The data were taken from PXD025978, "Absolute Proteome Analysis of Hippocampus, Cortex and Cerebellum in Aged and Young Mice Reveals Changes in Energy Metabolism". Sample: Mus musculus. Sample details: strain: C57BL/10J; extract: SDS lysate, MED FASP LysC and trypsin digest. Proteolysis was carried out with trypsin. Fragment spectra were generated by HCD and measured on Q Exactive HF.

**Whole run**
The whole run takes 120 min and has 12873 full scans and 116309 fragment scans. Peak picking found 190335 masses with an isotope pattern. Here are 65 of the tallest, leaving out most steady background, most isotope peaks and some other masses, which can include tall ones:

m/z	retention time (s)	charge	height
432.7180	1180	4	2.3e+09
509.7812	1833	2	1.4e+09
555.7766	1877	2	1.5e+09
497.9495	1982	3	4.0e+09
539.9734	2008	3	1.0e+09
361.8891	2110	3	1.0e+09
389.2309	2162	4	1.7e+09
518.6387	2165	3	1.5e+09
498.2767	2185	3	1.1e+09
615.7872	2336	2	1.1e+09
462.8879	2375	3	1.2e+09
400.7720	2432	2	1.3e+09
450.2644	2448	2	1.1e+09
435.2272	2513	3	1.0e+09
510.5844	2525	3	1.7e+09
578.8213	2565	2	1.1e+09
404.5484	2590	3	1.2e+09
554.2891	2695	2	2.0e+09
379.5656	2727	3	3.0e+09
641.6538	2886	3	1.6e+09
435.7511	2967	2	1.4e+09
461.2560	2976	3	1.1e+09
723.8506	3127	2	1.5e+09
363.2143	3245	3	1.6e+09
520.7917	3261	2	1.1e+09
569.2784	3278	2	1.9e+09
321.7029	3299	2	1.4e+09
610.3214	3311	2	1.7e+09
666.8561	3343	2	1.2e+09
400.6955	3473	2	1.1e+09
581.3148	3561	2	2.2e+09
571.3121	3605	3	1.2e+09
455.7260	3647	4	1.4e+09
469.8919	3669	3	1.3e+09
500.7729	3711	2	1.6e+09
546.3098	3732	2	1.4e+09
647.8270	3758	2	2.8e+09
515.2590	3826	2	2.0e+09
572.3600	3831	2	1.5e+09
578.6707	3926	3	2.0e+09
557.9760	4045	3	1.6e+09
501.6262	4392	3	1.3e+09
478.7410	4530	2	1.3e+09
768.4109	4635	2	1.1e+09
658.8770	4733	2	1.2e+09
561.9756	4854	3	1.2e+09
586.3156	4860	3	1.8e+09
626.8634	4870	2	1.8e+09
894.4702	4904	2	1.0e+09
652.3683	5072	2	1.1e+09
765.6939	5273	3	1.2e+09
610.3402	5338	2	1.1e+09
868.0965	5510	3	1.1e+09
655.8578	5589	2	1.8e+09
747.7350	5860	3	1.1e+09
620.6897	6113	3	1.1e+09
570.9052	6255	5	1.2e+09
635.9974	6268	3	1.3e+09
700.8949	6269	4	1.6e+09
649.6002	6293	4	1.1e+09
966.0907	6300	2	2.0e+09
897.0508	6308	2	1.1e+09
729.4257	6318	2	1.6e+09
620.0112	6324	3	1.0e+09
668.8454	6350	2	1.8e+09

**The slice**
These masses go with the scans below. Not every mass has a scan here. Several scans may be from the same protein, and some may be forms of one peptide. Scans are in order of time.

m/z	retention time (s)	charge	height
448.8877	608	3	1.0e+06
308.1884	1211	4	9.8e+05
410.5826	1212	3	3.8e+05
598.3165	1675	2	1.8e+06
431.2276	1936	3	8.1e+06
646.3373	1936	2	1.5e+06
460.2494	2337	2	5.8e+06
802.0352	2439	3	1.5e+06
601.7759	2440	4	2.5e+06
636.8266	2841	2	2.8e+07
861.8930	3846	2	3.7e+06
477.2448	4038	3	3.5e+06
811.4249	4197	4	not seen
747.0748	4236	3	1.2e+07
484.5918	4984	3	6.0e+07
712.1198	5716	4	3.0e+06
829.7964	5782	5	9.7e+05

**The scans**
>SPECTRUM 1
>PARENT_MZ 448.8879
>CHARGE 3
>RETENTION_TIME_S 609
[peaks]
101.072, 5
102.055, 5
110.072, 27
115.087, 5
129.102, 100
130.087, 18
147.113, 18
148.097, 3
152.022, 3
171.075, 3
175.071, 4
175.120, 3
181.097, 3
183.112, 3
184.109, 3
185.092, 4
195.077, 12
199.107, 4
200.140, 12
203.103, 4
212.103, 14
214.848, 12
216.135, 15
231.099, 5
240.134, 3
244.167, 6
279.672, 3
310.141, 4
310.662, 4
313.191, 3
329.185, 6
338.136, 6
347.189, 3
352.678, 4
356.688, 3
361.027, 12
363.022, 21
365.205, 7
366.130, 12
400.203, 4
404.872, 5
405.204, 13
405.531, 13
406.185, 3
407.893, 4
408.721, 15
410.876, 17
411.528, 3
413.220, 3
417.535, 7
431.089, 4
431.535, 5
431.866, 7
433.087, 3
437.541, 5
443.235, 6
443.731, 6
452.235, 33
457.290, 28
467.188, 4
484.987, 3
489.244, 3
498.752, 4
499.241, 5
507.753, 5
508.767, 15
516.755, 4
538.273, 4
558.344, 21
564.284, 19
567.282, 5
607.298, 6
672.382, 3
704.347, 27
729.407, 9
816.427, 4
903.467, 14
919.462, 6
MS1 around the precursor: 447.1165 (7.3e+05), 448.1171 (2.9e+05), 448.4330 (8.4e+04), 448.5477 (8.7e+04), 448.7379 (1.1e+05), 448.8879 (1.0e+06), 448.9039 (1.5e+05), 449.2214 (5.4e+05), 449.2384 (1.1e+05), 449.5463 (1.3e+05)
First choice: NPTESSGNTGRPK, probability 0.99
From: Metabotropic glycine receptor (Gpr158, Q8C419)
Peaks accounted for:
147.113  y1
244.167  y2
457.290  y4
279.672  y5++
672.382  y6
729.407  y7
365.205  y7++
816.427  y8
408.721  y8++
903.467  y9
452.235  y9++
516.755  y10++
567.282  y11++
410.876  y12+++
212.103  b2
129.102  y1-H2O
130.087  y1-NH3
356.688  y7-NH3++
400.203  y8-NH3++
443.235  y9-H2O++
507.753  y10-H2O++
607.298  y12-NH3++
195.077  b2-NH3
184.109  a2
102.055  immonium E

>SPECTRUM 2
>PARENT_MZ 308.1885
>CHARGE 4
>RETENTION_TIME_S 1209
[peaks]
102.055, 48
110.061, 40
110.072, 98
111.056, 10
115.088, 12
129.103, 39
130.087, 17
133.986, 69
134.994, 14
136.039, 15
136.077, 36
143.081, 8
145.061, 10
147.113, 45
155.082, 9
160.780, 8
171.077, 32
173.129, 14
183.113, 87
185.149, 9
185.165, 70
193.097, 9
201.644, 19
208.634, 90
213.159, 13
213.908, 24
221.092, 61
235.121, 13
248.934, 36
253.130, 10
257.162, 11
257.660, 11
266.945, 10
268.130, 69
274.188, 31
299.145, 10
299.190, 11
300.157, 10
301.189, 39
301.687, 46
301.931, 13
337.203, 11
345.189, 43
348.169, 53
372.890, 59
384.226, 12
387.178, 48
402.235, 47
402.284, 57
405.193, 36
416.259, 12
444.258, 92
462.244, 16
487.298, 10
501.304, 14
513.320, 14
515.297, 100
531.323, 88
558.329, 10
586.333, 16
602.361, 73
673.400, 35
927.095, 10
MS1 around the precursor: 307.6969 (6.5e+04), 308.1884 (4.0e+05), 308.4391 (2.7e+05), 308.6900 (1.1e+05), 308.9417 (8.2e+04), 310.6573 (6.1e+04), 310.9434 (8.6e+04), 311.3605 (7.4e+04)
First choice: ISRTVAAEVRK, probability 0.99
From: Dedicator of cytokinesis protein 7 (Dock7, Q8R1A4)
Peaks accounted for:
147.113  y1
402.284  y3
201.644  y3++
531.323  y4
602.361  y5
301.687  y5++
673.400  y6
337.203  y6++
372.890  y10+++
129.103  y1-H2O
130.087  y1-NH3
513.320  y4-H2O
257.162  y4-H2O++
183.113  b2-H2O
173.129  a2
300.157  AEV internal
345.189  SRT internal
444.258  SRTV internal
102.055  immonium E

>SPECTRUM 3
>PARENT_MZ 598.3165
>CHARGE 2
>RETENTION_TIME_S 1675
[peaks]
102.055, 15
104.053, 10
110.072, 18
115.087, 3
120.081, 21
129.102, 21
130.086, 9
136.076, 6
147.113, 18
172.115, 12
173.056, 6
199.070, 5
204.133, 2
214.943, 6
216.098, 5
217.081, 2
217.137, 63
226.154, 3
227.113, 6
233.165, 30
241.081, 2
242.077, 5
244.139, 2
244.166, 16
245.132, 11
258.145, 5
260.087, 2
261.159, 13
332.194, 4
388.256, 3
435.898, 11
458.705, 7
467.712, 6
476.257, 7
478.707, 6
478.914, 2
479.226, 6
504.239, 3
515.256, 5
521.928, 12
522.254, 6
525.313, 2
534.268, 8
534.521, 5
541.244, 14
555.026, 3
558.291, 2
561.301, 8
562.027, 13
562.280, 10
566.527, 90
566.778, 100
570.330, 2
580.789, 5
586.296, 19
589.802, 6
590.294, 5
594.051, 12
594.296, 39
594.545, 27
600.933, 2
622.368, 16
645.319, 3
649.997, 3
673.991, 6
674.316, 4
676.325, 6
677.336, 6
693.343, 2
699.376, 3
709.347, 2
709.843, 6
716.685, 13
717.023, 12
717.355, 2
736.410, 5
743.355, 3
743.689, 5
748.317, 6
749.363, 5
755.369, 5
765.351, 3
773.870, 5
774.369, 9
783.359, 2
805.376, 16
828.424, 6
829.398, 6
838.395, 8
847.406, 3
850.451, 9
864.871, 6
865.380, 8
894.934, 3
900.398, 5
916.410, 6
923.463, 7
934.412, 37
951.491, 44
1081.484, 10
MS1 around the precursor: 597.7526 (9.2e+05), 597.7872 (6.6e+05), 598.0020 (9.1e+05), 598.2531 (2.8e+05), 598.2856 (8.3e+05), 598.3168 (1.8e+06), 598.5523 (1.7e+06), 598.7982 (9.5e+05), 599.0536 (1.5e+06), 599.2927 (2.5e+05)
First choice: MITNNPHLQK, probability 0.99
From: Metabotropic glycine receptor (Gpr158, Q8C419)
Peaks accounted for:
147.113  y1
388.256  y3
525.313  y4
622.368  y5
736.410  y6
850.451  y7
951.491  y8
476.257  y8++
245.132  b2
129.102  y1-H2O
130.086  y1-NH3
258.145  y2-NH3
217.137  a2
589.802  precursor-NH3++
104.053  immonium M
110.072  immonium H

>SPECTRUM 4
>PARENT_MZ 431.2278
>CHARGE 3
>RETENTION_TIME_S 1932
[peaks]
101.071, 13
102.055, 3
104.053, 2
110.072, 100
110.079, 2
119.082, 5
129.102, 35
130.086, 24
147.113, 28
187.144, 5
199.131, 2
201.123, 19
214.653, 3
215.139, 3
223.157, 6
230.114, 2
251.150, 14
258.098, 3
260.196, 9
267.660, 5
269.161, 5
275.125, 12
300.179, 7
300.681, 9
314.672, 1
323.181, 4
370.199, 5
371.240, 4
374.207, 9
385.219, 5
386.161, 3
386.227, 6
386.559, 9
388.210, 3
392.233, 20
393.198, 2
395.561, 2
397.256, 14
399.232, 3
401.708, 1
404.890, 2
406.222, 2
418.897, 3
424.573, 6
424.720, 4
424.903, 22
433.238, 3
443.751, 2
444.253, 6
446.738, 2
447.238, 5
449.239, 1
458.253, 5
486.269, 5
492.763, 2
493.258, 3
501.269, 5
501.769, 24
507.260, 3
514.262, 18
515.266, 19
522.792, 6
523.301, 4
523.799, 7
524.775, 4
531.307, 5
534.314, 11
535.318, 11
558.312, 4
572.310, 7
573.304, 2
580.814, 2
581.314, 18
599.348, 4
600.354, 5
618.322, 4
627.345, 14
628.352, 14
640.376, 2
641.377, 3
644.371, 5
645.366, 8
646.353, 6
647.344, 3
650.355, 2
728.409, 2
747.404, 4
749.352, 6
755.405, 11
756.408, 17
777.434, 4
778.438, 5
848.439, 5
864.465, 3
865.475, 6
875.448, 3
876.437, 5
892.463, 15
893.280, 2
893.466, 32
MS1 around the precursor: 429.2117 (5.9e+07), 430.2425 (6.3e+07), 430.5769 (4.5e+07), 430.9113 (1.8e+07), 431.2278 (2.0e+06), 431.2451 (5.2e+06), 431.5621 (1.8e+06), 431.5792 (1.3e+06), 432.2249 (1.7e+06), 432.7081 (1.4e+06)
First choice: TQTLVMEDRAK, probability 0.90
From: Metabotropic glycine receptor (Gpr158, Q8C419)
Peaks accounted for:
147.113  y1
618.322  y5
848.439  y7
424.720  y7++
230.114  b2
129.102  y1-H2O
130.086  y1-NH3
201.123  y2-NH3
101.071  immonium Q
102.055  immonium E
104.053  immonium M
Further peaks fit a co-eluting peptide: DLREIQHHLK (3+, m/z 430.24): y2 260.196, b3 385.219, y3 397.256, b4 514.262, y4 534.314, b5 627.345, b6 755.405, b7 892.463

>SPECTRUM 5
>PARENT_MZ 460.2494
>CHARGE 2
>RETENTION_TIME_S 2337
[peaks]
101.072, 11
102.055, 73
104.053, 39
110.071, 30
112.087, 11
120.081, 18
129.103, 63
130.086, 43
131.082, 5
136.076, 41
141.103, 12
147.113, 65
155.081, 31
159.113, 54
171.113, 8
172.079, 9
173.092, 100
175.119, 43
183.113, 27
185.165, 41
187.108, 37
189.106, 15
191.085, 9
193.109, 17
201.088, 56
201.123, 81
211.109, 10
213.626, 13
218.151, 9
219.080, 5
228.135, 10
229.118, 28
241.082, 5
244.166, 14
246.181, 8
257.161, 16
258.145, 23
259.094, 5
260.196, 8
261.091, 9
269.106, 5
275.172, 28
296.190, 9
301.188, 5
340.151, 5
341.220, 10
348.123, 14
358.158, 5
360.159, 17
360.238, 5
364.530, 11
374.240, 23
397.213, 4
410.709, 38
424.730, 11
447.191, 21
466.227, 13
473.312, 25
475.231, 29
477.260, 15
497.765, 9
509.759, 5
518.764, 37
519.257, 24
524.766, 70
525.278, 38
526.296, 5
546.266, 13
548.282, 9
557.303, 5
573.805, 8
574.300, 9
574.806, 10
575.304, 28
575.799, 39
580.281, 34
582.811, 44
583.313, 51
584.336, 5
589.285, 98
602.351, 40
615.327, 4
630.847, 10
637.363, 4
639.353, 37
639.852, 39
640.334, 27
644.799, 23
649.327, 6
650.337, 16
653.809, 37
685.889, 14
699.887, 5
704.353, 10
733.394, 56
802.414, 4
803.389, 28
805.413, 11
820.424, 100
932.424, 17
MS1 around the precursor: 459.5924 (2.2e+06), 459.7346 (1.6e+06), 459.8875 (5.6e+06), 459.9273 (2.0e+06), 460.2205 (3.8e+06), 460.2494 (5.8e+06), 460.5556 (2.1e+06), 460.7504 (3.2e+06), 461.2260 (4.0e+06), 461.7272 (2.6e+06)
First choice: VSMEVVQK, probability 0.99
From: Quinone oxidoreductase-like protein 1 (Cryzl1, Q921W4)
Peaks accounted for:
147.113  y1
275.172  y2
374.240  y3
473.312  y4
602.351  y5
733.394  y6
820.424  y7
187.108  b2
447.191  b4
129.103  y1-H2O
130.086  y1-NH3
257.161  y2-H2O
258.145  y2-NH3
584.336  y5-H2O
802.414  y7-H2O
159.113  a2
348.123  SME internal
360.159  MEV internal
101.072  immonium Q
102.055  immonium E
104.053  immonium M

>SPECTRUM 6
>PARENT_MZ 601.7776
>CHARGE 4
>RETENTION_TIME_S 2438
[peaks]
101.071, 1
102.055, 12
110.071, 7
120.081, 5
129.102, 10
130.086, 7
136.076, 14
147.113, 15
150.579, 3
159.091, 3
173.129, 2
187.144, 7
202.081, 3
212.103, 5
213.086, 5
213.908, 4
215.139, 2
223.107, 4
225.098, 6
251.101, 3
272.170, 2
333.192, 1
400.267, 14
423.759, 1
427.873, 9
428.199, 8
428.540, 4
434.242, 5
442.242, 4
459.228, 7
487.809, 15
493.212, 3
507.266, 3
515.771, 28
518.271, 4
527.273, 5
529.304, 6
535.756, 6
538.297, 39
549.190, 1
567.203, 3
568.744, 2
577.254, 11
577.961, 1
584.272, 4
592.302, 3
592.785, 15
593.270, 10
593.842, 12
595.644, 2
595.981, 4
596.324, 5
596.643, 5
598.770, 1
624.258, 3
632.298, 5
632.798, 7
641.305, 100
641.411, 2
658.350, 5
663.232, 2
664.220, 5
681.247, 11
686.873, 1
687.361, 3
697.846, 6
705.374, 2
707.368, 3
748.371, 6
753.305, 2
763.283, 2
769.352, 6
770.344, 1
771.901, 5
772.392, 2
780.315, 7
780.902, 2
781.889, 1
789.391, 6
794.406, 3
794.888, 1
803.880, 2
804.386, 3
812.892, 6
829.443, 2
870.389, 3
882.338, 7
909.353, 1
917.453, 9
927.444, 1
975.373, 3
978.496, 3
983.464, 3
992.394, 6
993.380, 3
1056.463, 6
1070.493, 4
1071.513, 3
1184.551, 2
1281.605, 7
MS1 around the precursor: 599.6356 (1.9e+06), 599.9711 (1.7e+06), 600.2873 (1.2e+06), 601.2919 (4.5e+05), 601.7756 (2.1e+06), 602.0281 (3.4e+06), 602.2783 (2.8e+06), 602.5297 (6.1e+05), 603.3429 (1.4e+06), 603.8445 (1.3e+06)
First choice: YSNSDNVETIPNSGHMEEPRK, probability 0.99
From: Metabotropic glycine receptor (Gpr158, Q8C419)
Peaks accounted for:
147.113  y1
400.267  y3
529.304  y4
658.350  y5
789.391  y6
983.464  y8
1070.493  y9
535.756  y9++
1184.551  y10
592.785  y10++
1281.605  y11
641.305  y11++
427.873  y11+++
697.846  y12++
748.371  y13++
812.892  y14++
251.101  b2
567.203  b5
681.247  b6
780.315  b7
909.353  b8
129.102  y1-H2O
130.086  y1-NH3
584.272  y10-NH3++
632.298  y11-H2O++
632.798  y11-NH3++
803.880  y14-H2O++
804.386  y14-NH3++
549.190  b5-H2O
663.232  b6-H2O
664.220  b6-NH3
763.283  b7-NH3
992.394  b9-H2O
993.380  b9-NH3
223.107  a2
187.144  TI-CO internal
202.081  SN internal
212.103  PN internal
215.139  TI internal
493.212  PNSGH internal
624.258  PNSGHM internal
102.055  immonium E
110.071  immonium H
136.076  immonium Y

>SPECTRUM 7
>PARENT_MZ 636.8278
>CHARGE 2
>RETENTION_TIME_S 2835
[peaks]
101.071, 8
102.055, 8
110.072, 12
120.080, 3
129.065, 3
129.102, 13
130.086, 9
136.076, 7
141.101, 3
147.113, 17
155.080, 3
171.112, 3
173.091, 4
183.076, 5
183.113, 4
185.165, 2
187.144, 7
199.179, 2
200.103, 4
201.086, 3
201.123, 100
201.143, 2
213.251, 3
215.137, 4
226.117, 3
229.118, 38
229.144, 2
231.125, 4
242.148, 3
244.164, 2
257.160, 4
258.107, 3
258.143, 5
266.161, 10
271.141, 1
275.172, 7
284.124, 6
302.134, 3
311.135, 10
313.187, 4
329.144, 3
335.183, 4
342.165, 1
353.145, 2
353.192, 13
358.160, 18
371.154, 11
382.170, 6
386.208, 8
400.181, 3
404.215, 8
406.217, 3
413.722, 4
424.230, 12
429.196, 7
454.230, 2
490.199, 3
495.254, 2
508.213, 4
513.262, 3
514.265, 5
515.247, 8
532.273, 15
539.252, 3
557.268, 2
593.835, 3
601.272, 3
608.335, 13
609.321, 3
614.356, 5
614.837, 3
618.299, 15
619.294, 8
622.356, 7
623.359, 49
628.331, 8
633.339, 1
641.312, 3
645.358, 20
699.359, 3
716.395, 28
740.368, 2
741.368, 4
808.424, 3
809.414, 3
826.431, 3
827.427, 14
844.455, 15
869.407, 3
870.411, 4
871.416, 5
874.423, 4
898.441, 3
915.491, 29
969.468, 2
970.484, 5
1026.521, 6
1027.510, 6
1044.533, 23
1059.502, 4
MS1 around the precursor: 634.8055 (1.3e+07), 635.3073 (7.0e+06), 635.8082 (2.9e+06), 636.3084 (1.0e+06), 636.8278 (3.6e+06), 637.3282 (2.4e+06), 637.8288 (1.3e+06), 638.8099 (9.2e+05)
First choice: DIEAQALQEQK, probability 0.99
From: Ankyrin-1 (Ank1, D3Z5M4)
Peaks accounted for:
147.113  y1
275.172  y2
404.215  y3
532.273  y4
645.358  y5
716.395  y6
844.455  y7
915.491  y8
1044.533  y9
229.118  b2
358.160  b3
429.196  b4
129.102  y1-H2O
130.086  y1-NH3
257.160  y2-H2O
258.143  y2-NH3
386.208  y3-H2O
514.265  y4-H2O
515.247  y4-NH3
628.331  y5-NH3
827.427  y7-NH3
413.722  y7-H2O++
1026.521  y9-H2O
1027.510  y9-NH3
539.252  b5-H2O
201.123  a2
173.091  EA-CO internal
183.076  EA-H2O internal
200.103  AQ internal
201.086  EA internal
242.148  LQ internal
258.107  QE internal
271.141  AQA internal
311.135  EAQ-H2O internal
313.187  QAL internal
329.144  EAQ internal
400.181  EAQA internal
101.071  immonium Q
102.055  immonium E

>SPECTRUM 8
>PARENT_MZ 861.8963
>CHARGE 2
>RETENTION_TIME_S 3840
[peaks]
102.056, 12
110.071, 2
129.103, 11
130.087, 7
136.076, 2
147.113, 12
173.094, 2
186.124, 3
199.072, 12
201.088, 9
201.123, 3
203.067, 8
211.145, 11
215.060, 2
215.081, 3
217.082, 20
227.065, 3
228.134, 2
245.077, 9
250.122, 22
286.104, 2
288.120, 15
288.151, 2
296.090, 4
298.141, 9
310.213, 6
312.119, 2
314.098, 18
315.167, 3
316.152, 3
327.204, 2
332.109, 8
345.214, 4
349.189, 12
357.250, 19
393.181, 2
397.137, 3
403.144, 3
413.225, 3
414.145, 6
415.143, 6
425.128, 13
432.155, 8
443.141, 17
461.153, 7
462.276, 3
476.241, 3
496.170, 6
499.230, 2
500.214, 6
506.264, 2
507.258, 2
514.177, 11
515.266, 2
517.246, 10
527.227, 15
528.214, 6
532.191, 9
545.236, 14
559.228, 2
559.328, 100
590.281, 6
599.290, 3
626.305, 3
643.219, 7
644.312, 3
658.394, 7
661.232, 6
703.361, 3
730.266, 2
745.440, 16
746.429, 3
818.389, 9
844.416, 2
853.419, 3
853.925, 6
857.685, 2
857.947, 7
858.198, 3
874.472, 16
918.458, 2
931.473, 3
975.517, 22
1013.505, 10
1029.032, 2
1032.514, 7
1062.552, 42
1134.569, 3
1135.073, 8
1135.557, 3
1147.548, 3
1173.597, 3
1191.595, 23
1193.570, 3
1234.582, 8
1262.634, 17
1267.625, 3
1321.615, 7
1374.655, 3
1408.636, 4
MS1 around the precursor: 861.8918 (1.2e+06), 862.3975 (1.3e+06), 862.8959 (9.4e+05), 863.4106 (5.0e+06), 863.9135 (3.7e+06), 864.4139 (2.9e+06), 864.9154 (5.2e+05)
First choice: EDSEAESTESVPLVCK, probability 0.99
From: Metabotropic glycine receptor (Gpr158, Q8C419)
Peaks accounted for:
147.113  y1
250.122  y2
349.189  y3
462.276  y4
559.328  y5
658.394  y6
874.472  y8
975.517  y9
1062.552  y10
1191.595  y11
1262.634  y12
245.077  b2
332.109  b3
461.153  b4
532.191  b5
661.232  b6
129.103  y1-H2O
130.087  y1-NH3
1374.655  y13-NH3
227.065  b2-H2O
314.098  b3-H2O
443.141  b4-H2O
514.177  b5-H2O
643.219  b6-H2O
102.056  a1
217.082  a2
173.094  EA-CO internal
201.088  EA internal
203.067  DS internal
211.145  PL internal
288.120  SEA internal
298.141  ESV-H2O internal
310.213  VPL internal
316.152  ESV internal
403.144  DSEA internal
413.225  PLVC internal

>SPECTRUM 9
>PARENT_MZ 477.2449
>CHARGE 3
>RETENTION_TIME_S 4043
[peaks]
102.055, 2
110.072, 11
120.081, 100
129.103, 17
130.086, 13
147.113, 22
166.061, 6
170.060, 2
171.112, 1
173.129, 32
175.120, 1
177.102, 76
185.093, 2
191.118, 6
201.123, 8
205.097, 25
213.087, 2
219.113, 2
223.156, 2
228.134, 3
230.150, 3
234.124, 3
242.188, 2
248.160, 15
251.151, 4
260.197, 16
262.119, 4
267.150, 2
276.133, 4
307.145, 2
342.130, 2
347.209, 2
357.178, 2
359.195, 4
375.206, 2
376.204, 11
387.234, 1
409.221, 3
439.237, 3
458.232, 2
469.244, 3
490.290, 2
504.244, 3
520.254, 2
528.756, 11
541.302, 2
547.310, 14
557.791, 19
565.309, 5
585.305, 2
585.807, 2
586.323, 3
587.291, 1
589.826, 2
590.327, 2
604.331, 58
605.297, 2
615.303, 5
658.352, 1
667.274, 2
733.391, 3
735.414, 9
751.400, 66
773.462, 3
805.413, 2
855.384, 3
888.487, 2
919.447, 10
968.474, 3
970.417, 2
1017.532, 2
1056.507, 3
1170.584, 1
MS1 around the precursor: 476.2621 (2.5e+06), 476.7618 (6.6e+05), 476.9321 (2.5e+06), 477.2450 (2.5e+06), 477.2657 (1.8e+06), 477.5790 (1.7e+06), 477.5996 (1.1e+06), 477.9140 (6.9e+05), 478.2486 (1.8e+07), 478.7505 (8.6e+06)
First choice: SLDPEDIRDELK, probability 0.99
From: Metabotropic glycine receptor (Gpr158, Q8C419)
Peaks accounted for:
147.113  y1
260.197  y2
387.234  y6++
888.487  y7
1017.532  y8
557.791  y9++
615.303  y10++
201.123  b2
129.103  y1-H2O
130.086  y1-NH3
242.188  y2-H2O
173.129  a2
102.055  immonium E

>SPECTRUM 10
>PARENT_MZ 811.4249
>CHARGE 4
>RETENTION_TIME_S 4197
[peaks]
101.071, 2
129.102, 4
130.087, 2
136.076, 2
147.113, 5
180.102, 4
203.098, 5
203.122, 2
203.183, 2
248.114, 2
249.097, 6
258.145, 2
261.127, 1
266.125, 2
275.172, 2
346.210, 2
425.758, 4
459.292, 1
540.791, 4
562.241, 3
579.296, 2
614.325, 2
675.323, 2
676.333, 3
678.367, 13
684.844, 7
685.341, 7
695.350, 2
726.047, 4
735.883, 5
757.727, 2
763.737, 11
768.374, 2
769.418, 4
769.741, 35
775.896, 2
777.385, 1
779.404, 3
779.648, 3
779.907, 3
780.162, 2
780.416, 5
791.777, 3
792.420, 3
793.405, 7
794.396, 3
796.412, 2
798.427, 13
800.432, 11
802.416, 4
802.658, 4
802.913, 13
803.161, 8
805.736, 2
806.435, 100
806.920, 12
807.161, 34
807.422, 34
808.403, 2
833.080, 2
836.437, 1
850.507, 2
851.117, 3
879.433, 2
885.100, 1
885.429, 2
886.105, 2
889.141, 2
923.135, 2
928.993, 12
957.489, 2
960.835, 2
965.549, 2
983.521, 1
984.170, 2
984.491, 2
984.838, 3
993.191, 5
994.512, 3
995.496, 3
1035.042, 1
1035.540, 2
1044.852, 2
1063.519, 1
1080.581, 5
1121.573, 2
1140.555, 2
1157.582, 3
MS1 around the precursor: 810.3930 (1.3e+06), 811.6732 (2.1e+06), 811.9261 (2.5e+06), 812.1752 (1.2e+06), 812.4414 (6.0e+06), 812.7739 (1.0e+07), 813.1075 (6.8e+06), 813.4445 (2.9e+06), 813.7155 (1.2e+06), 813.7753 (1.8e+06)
First choice: QHGQQLPRASAPDPSIPWSRSTDGTILAQK, probability 0.90
From: Metabotropic glycine receptor (Gpr158, Q8C419)
Peaks accounted for:
147.113  y1
275.172  y2
346.210  y3
459.292  y4
780.416  y14++
928.993  y17++
1035.042  y19++
851.117  y24+++
993.191  y28+++
266.125  b2
685.341  b19+++
129.102  y1-H2O
130.087  y1-NH3
258.145  y2-NH3
248.114  b2-H2O
249.097  b2-NH3
562.241  b5-NH3
675.323  b6-NH3
1157.582  b11-NH3
579.296  b11-NH3++
684.844  b13-H2O++
777.385  b15-NH3++
1140.555  b21-NH3++
101.071  a1
806.920  precursor-H2O++++
807.161  precursor-NH3++++
1035.540  y19++ iso1

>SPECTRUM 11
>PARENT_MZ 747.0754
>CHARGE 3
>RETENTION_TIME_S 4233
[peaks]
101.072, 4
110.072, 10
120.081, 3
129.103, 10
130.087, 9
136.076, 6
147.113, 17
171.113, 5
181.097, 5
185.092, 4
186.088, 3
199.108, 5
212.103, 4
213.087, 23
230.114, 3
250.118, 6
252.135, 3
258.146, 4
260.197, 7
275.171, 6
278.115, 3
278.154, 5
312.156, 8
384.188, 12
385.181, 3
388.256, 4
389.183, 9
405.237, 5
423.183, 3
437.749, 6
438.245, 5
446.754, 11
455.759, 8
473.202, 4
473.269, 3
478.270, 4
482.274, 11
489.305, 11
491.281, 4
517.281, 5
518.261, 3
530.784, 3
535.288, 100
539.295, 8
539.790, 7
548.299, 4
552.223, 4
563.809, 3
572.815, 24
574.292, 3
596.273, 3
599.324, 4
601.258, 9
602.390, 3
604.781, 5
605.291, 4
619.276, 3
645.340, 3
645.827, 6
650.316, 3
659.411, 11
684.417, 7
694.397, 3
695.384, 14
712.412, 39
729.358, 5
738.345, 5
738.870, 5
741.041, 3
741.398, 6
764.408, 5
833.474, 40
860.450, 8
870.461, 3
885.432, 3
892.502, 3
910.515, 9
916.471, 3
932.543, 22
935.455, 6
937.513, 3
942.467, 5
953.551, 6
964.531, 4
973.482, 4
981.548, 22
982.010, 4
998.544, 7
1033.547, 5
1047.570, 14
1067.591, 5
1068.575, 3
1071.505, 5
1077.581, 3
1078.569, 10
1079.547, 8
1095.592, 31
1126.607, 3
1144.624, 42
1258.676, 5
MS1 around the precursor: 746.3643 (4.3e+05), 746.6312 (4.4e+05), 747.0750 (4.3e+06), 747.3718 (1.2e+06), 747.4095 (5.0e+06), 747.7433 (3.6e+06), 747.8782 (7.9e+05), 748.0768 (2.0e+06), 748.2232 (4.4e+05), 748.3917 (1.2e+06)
First choice: QQRVSLPTANPDVSSGITQIK, probability 0.99
From: Metabotropic glycine receptor (Gpr158, Q8C419)
Peaks accounted for:
147.113  y1
260.197  y2
388.256  y3
489.305  y4
602.390  y5
659.411  y6
833.474  y8
932.543  y9
1047.570  y10
1144.624  y11
572.815  y11++
1258.676  y12
764.408  y15++
599.324  b5
712.412  b6
405.237  b7++
910.515  b8
455.759  b8++
981.548  b9
491.281  b9++
1095.592  b10
548.299  b10++
129.103  y1-H2O
130.087  y1-NH3
1126.607  y11-H2O
563.809  y11-H2O++
694.397  b6-H2O
695.384  b6-NH3
892.502  b8-H2O
446.754  b8-H2O++
964.531  b9-NH3
482.274  b9-H2O++
1077.581  b10-H2O
1078.569  b10-NH3
539.295  b10-H2O++
539.790  b10-NH3++
645.340  b12-H2O++
645.827  b12-NH3++
738.870  b14-NH3++
982.010  b19-NH3++
101.072  a1
684.417  a6
953.551  a9
1067.591  a10
741.398  precursor-NH3+++
171.113  GI internal
181.097  PT-H2O internal
185.092  PD-CO internal
186.088  AN internal
199.108  PT internal
212.103  NP internal
213.087  PD internal
230.114  TQ internal
258.146  SGI internal
312.156  PDV internal
384.188  PTAN internal
596.273  PTANPD internal

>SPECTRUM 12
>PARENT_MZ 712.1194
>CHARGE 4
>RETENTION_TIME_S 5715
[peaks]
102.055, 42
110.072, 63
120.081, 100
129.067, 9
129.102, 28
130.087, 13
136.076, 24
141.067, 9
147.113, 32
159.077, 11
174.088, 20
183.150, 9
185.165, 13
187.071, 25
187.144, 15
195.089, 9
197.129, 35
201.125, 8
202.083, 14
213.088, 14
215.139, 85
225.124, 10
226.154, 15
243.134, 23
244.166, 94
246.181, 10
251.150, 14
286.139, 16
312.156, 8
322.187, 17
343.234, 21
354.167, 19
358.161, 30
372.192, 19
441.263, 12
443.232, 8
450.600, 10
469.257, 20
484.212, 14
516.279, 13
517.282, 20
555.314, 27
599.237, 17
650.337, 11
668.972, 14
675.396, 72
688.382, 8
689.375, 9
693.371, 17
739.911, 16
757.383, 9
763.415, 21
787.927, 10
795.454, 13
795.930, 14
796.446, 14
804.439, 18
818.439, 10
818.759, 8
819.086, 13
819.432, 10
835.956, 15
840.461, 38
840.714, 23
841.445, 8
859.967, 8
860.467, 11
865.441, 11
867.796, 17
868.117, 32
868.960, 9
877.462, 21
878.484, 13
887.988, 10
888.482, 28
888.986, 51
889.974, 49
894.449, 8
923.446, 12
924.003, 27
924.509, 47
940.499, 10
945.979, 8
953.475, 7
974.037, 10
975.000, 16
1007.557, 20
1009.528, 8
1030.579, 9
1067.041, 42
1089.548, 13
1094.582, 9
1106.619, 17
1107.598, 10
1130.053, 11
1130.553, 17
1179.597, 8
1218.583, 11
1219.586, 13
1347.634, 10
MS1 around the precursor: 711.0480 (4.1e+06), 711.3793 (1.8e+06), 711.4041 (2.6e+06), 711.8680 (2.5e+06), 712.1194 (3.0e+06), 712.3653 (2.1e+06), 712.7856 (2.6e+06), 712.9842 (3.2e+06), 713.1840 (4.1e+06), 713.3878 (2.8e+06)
First choice: ELFALHPSPDEEEPIERLSVPDVPK isolated at M+2, probability 0.99
From: Dedicator of cytokinesis protein 7 (Dock7, Q8R1A4)
Peaks accounted for:
147.113  y1
244.166  y2
343.234  y3
555.314  y5
675.396  y12++
450.600  y12+++
739.911  y13++
804.439  y14++
868.960  y15++
975.000  y17++
650.337  y17+++
1067.041  y19++
757.383  y20+++
818.759  y22+++
243.134  b2
129.102  y1-H2O
130.087  y1-NH3
226.154  y2-H2O
795.930  y14-NH3++
225.124  b2-H2O
372.192  b3-H2O
443.232  b4-H2O
693.371  b6-H2O
877.462  b8-H2O
1089.548  b10-H2O
1218.583  b11-H2O
1347.634  b12-H2O
102.055  a1
215.139  a2
197.129  VP internal
201.125  LS internal
213.088  PD internal
251.150  LH internal
312.156  VPD internal
322.187  ALH internal
469.257  FALH internal
110.072  immonium H
120.081  immonium F
819.086  y22+++ iso1
1219.586  b11-H2O iso1

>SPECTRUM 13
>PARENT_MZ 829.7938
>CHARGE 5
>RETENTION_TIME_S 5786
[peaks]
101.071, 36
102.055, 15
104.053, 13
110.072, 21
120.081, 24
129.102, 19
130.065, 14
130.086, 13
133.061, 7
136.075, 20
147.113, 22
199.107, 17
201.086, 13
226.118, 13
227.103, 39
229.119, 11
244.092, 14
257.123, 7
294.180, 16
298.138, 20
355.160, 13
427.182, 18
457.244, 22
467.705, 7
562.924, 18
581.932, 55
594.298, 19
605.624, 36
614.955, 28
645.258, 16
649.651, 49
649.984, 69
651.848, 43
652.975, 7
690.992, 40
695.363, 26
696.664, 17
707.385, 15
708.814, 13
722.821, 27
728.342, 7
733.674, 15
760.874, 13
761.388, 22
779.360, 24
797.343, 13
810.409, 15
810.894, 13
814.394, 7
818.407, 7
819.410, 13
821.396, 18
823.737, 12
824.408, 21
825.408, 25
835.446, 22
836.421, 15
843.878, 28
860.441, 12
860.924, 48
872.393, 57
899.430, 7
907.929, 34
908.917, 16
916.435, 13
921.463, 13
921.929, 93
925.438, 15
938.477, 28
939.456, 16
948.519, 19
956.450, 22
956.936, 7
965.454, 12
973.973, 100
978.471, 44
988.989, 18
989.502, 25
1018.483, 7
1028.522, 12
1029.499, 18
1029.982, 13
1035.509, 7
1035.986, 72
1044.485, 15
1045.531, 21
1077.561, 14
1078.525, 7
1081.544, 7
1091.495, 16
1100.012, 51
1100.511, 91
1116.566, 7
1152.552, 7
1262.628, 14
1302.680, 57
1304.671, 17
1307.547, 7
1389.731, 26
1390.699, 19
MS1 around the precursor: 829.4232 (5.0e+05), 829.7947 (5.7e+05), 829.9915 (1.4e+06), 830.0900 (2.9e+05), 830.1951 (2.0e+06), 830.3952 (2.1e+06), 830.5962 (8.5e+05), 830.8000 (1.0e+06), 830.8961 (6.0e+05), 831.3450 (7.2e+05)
First choice: STVHDQEHIMEHLEGVIDQPEAEMSPQELQLHYFK, probability 0.99
From: Multiple coagulation factor deficiency protein 2 homolog (Mcfd2, Q8K5B2)
Peaks accounted for:
147.113  y1
294.180  y2
457.244  y3
594.298  y4
707.385  y5
835.446  y6
948.519  y7
1077.561  y8
1302.680  y10
651.848  y10++
1389.731  y11
695.363  y11++
760.874  y12++
825.408  y13++
860.924  y14++
925.438  y15++
973.973  y16++
649.651  y16+++
797.343  b7
467.705  b8++
722.821  b12++
779.360  b13++
843.878  b14++
562.924  b14+++
872.393  b15++
581.932  b15+++
921.929  b16++
614.955  b16+++
978.471  b17++
1035.986  b18++
690.992  b18+++
1100.012  b19++
733.674  b19+++
129.102  y1-H2O
130.086  y1-NH3
916.435  y15-H2O++
965.454  y16-NH3++
1029.499  y17-NH3++
1091.495  b19-NH3++
199.107  PE-CO internal
201.086  EA internal
226.118  QP internal
227.103  PE internal
229.119  ID internal
244.092  DQ internal
298.138  PEA internal
355.160  QPE internal
427.182  PEAE internal
645.258  PEAEMS internal
101.071  immonium Q
102.055  immonium E
104.053  immonium M
110.072  immonium H
120.081  immonium F
136.075  immonium Y
649.984  y16+++ iso1
1100.511  b19++ iso1

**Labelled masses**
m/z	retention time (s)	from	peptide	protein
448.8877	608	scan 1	NPTESSGNTGRPK	Gpr158
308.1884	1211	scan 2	ISRTVAAEVRK	Dock7
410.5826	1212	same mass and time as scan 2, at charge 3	ISRTVAAEVRK	Dock7
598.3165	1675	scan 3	MITNNPHLQK	Gpr158
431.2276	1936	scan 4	TQTLVMEDRAK	Gpr158
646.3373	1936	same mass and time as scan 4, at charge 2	TQTLVMEDRAK	Gpr158
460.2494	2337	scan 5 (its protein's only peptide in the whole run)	VSMEVVQK	Cryzl1 (rests on one peptide)
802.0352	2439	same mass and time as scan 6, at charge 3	YSNSDNVETIPNSGHMEEPRK	Gpr158
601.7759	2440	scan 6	YSNSDNVETIPNSGHMEEPRK	Gpr158
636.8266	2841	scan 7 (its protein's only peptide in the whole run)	DIEAQALQEQK	Ank1 (rests on one peptide)
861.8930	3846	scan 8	EDSEAESTESVPLVCK	Gpr158
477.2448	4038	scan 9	SLDPEDIRDELK	Gpr158
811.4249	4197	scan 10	QHGQQLPRASAPDPSIPWSRSTDGTILAQK	Gpr158
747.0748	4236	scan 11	QQRVSLPTANPDVSSGITQIK	Gpr158
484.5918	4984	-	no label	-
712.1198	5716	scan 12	ELFALHPSPDEEEPIERLSVPDVPK isolated at M+2	Dock7
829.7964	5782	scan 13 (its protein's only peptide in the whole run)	STVHDQEHIMEHLEGVIDQPEAEMSPQELQLHYFK	Mcfd2 (rests on one peptide)

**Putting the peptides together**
- Scans 1, 3, 4, 6, 8, 9, 10 and 11: 8 peptides of Metabotropic glycine receptor (Gpr158, Q8C419). These scans cover residues 44-73, 708-719, 733-742, 791-803, 863-878, 920-930, 943-963 and 972-992 of its 1200 residues.
- Scans 2 and 12: 2 peptides of Dedicator of cytokinesis protein 7 (Dock7, Q8R1A4). These scans cover residues 11-21 and 234-258 of its 2130 residues.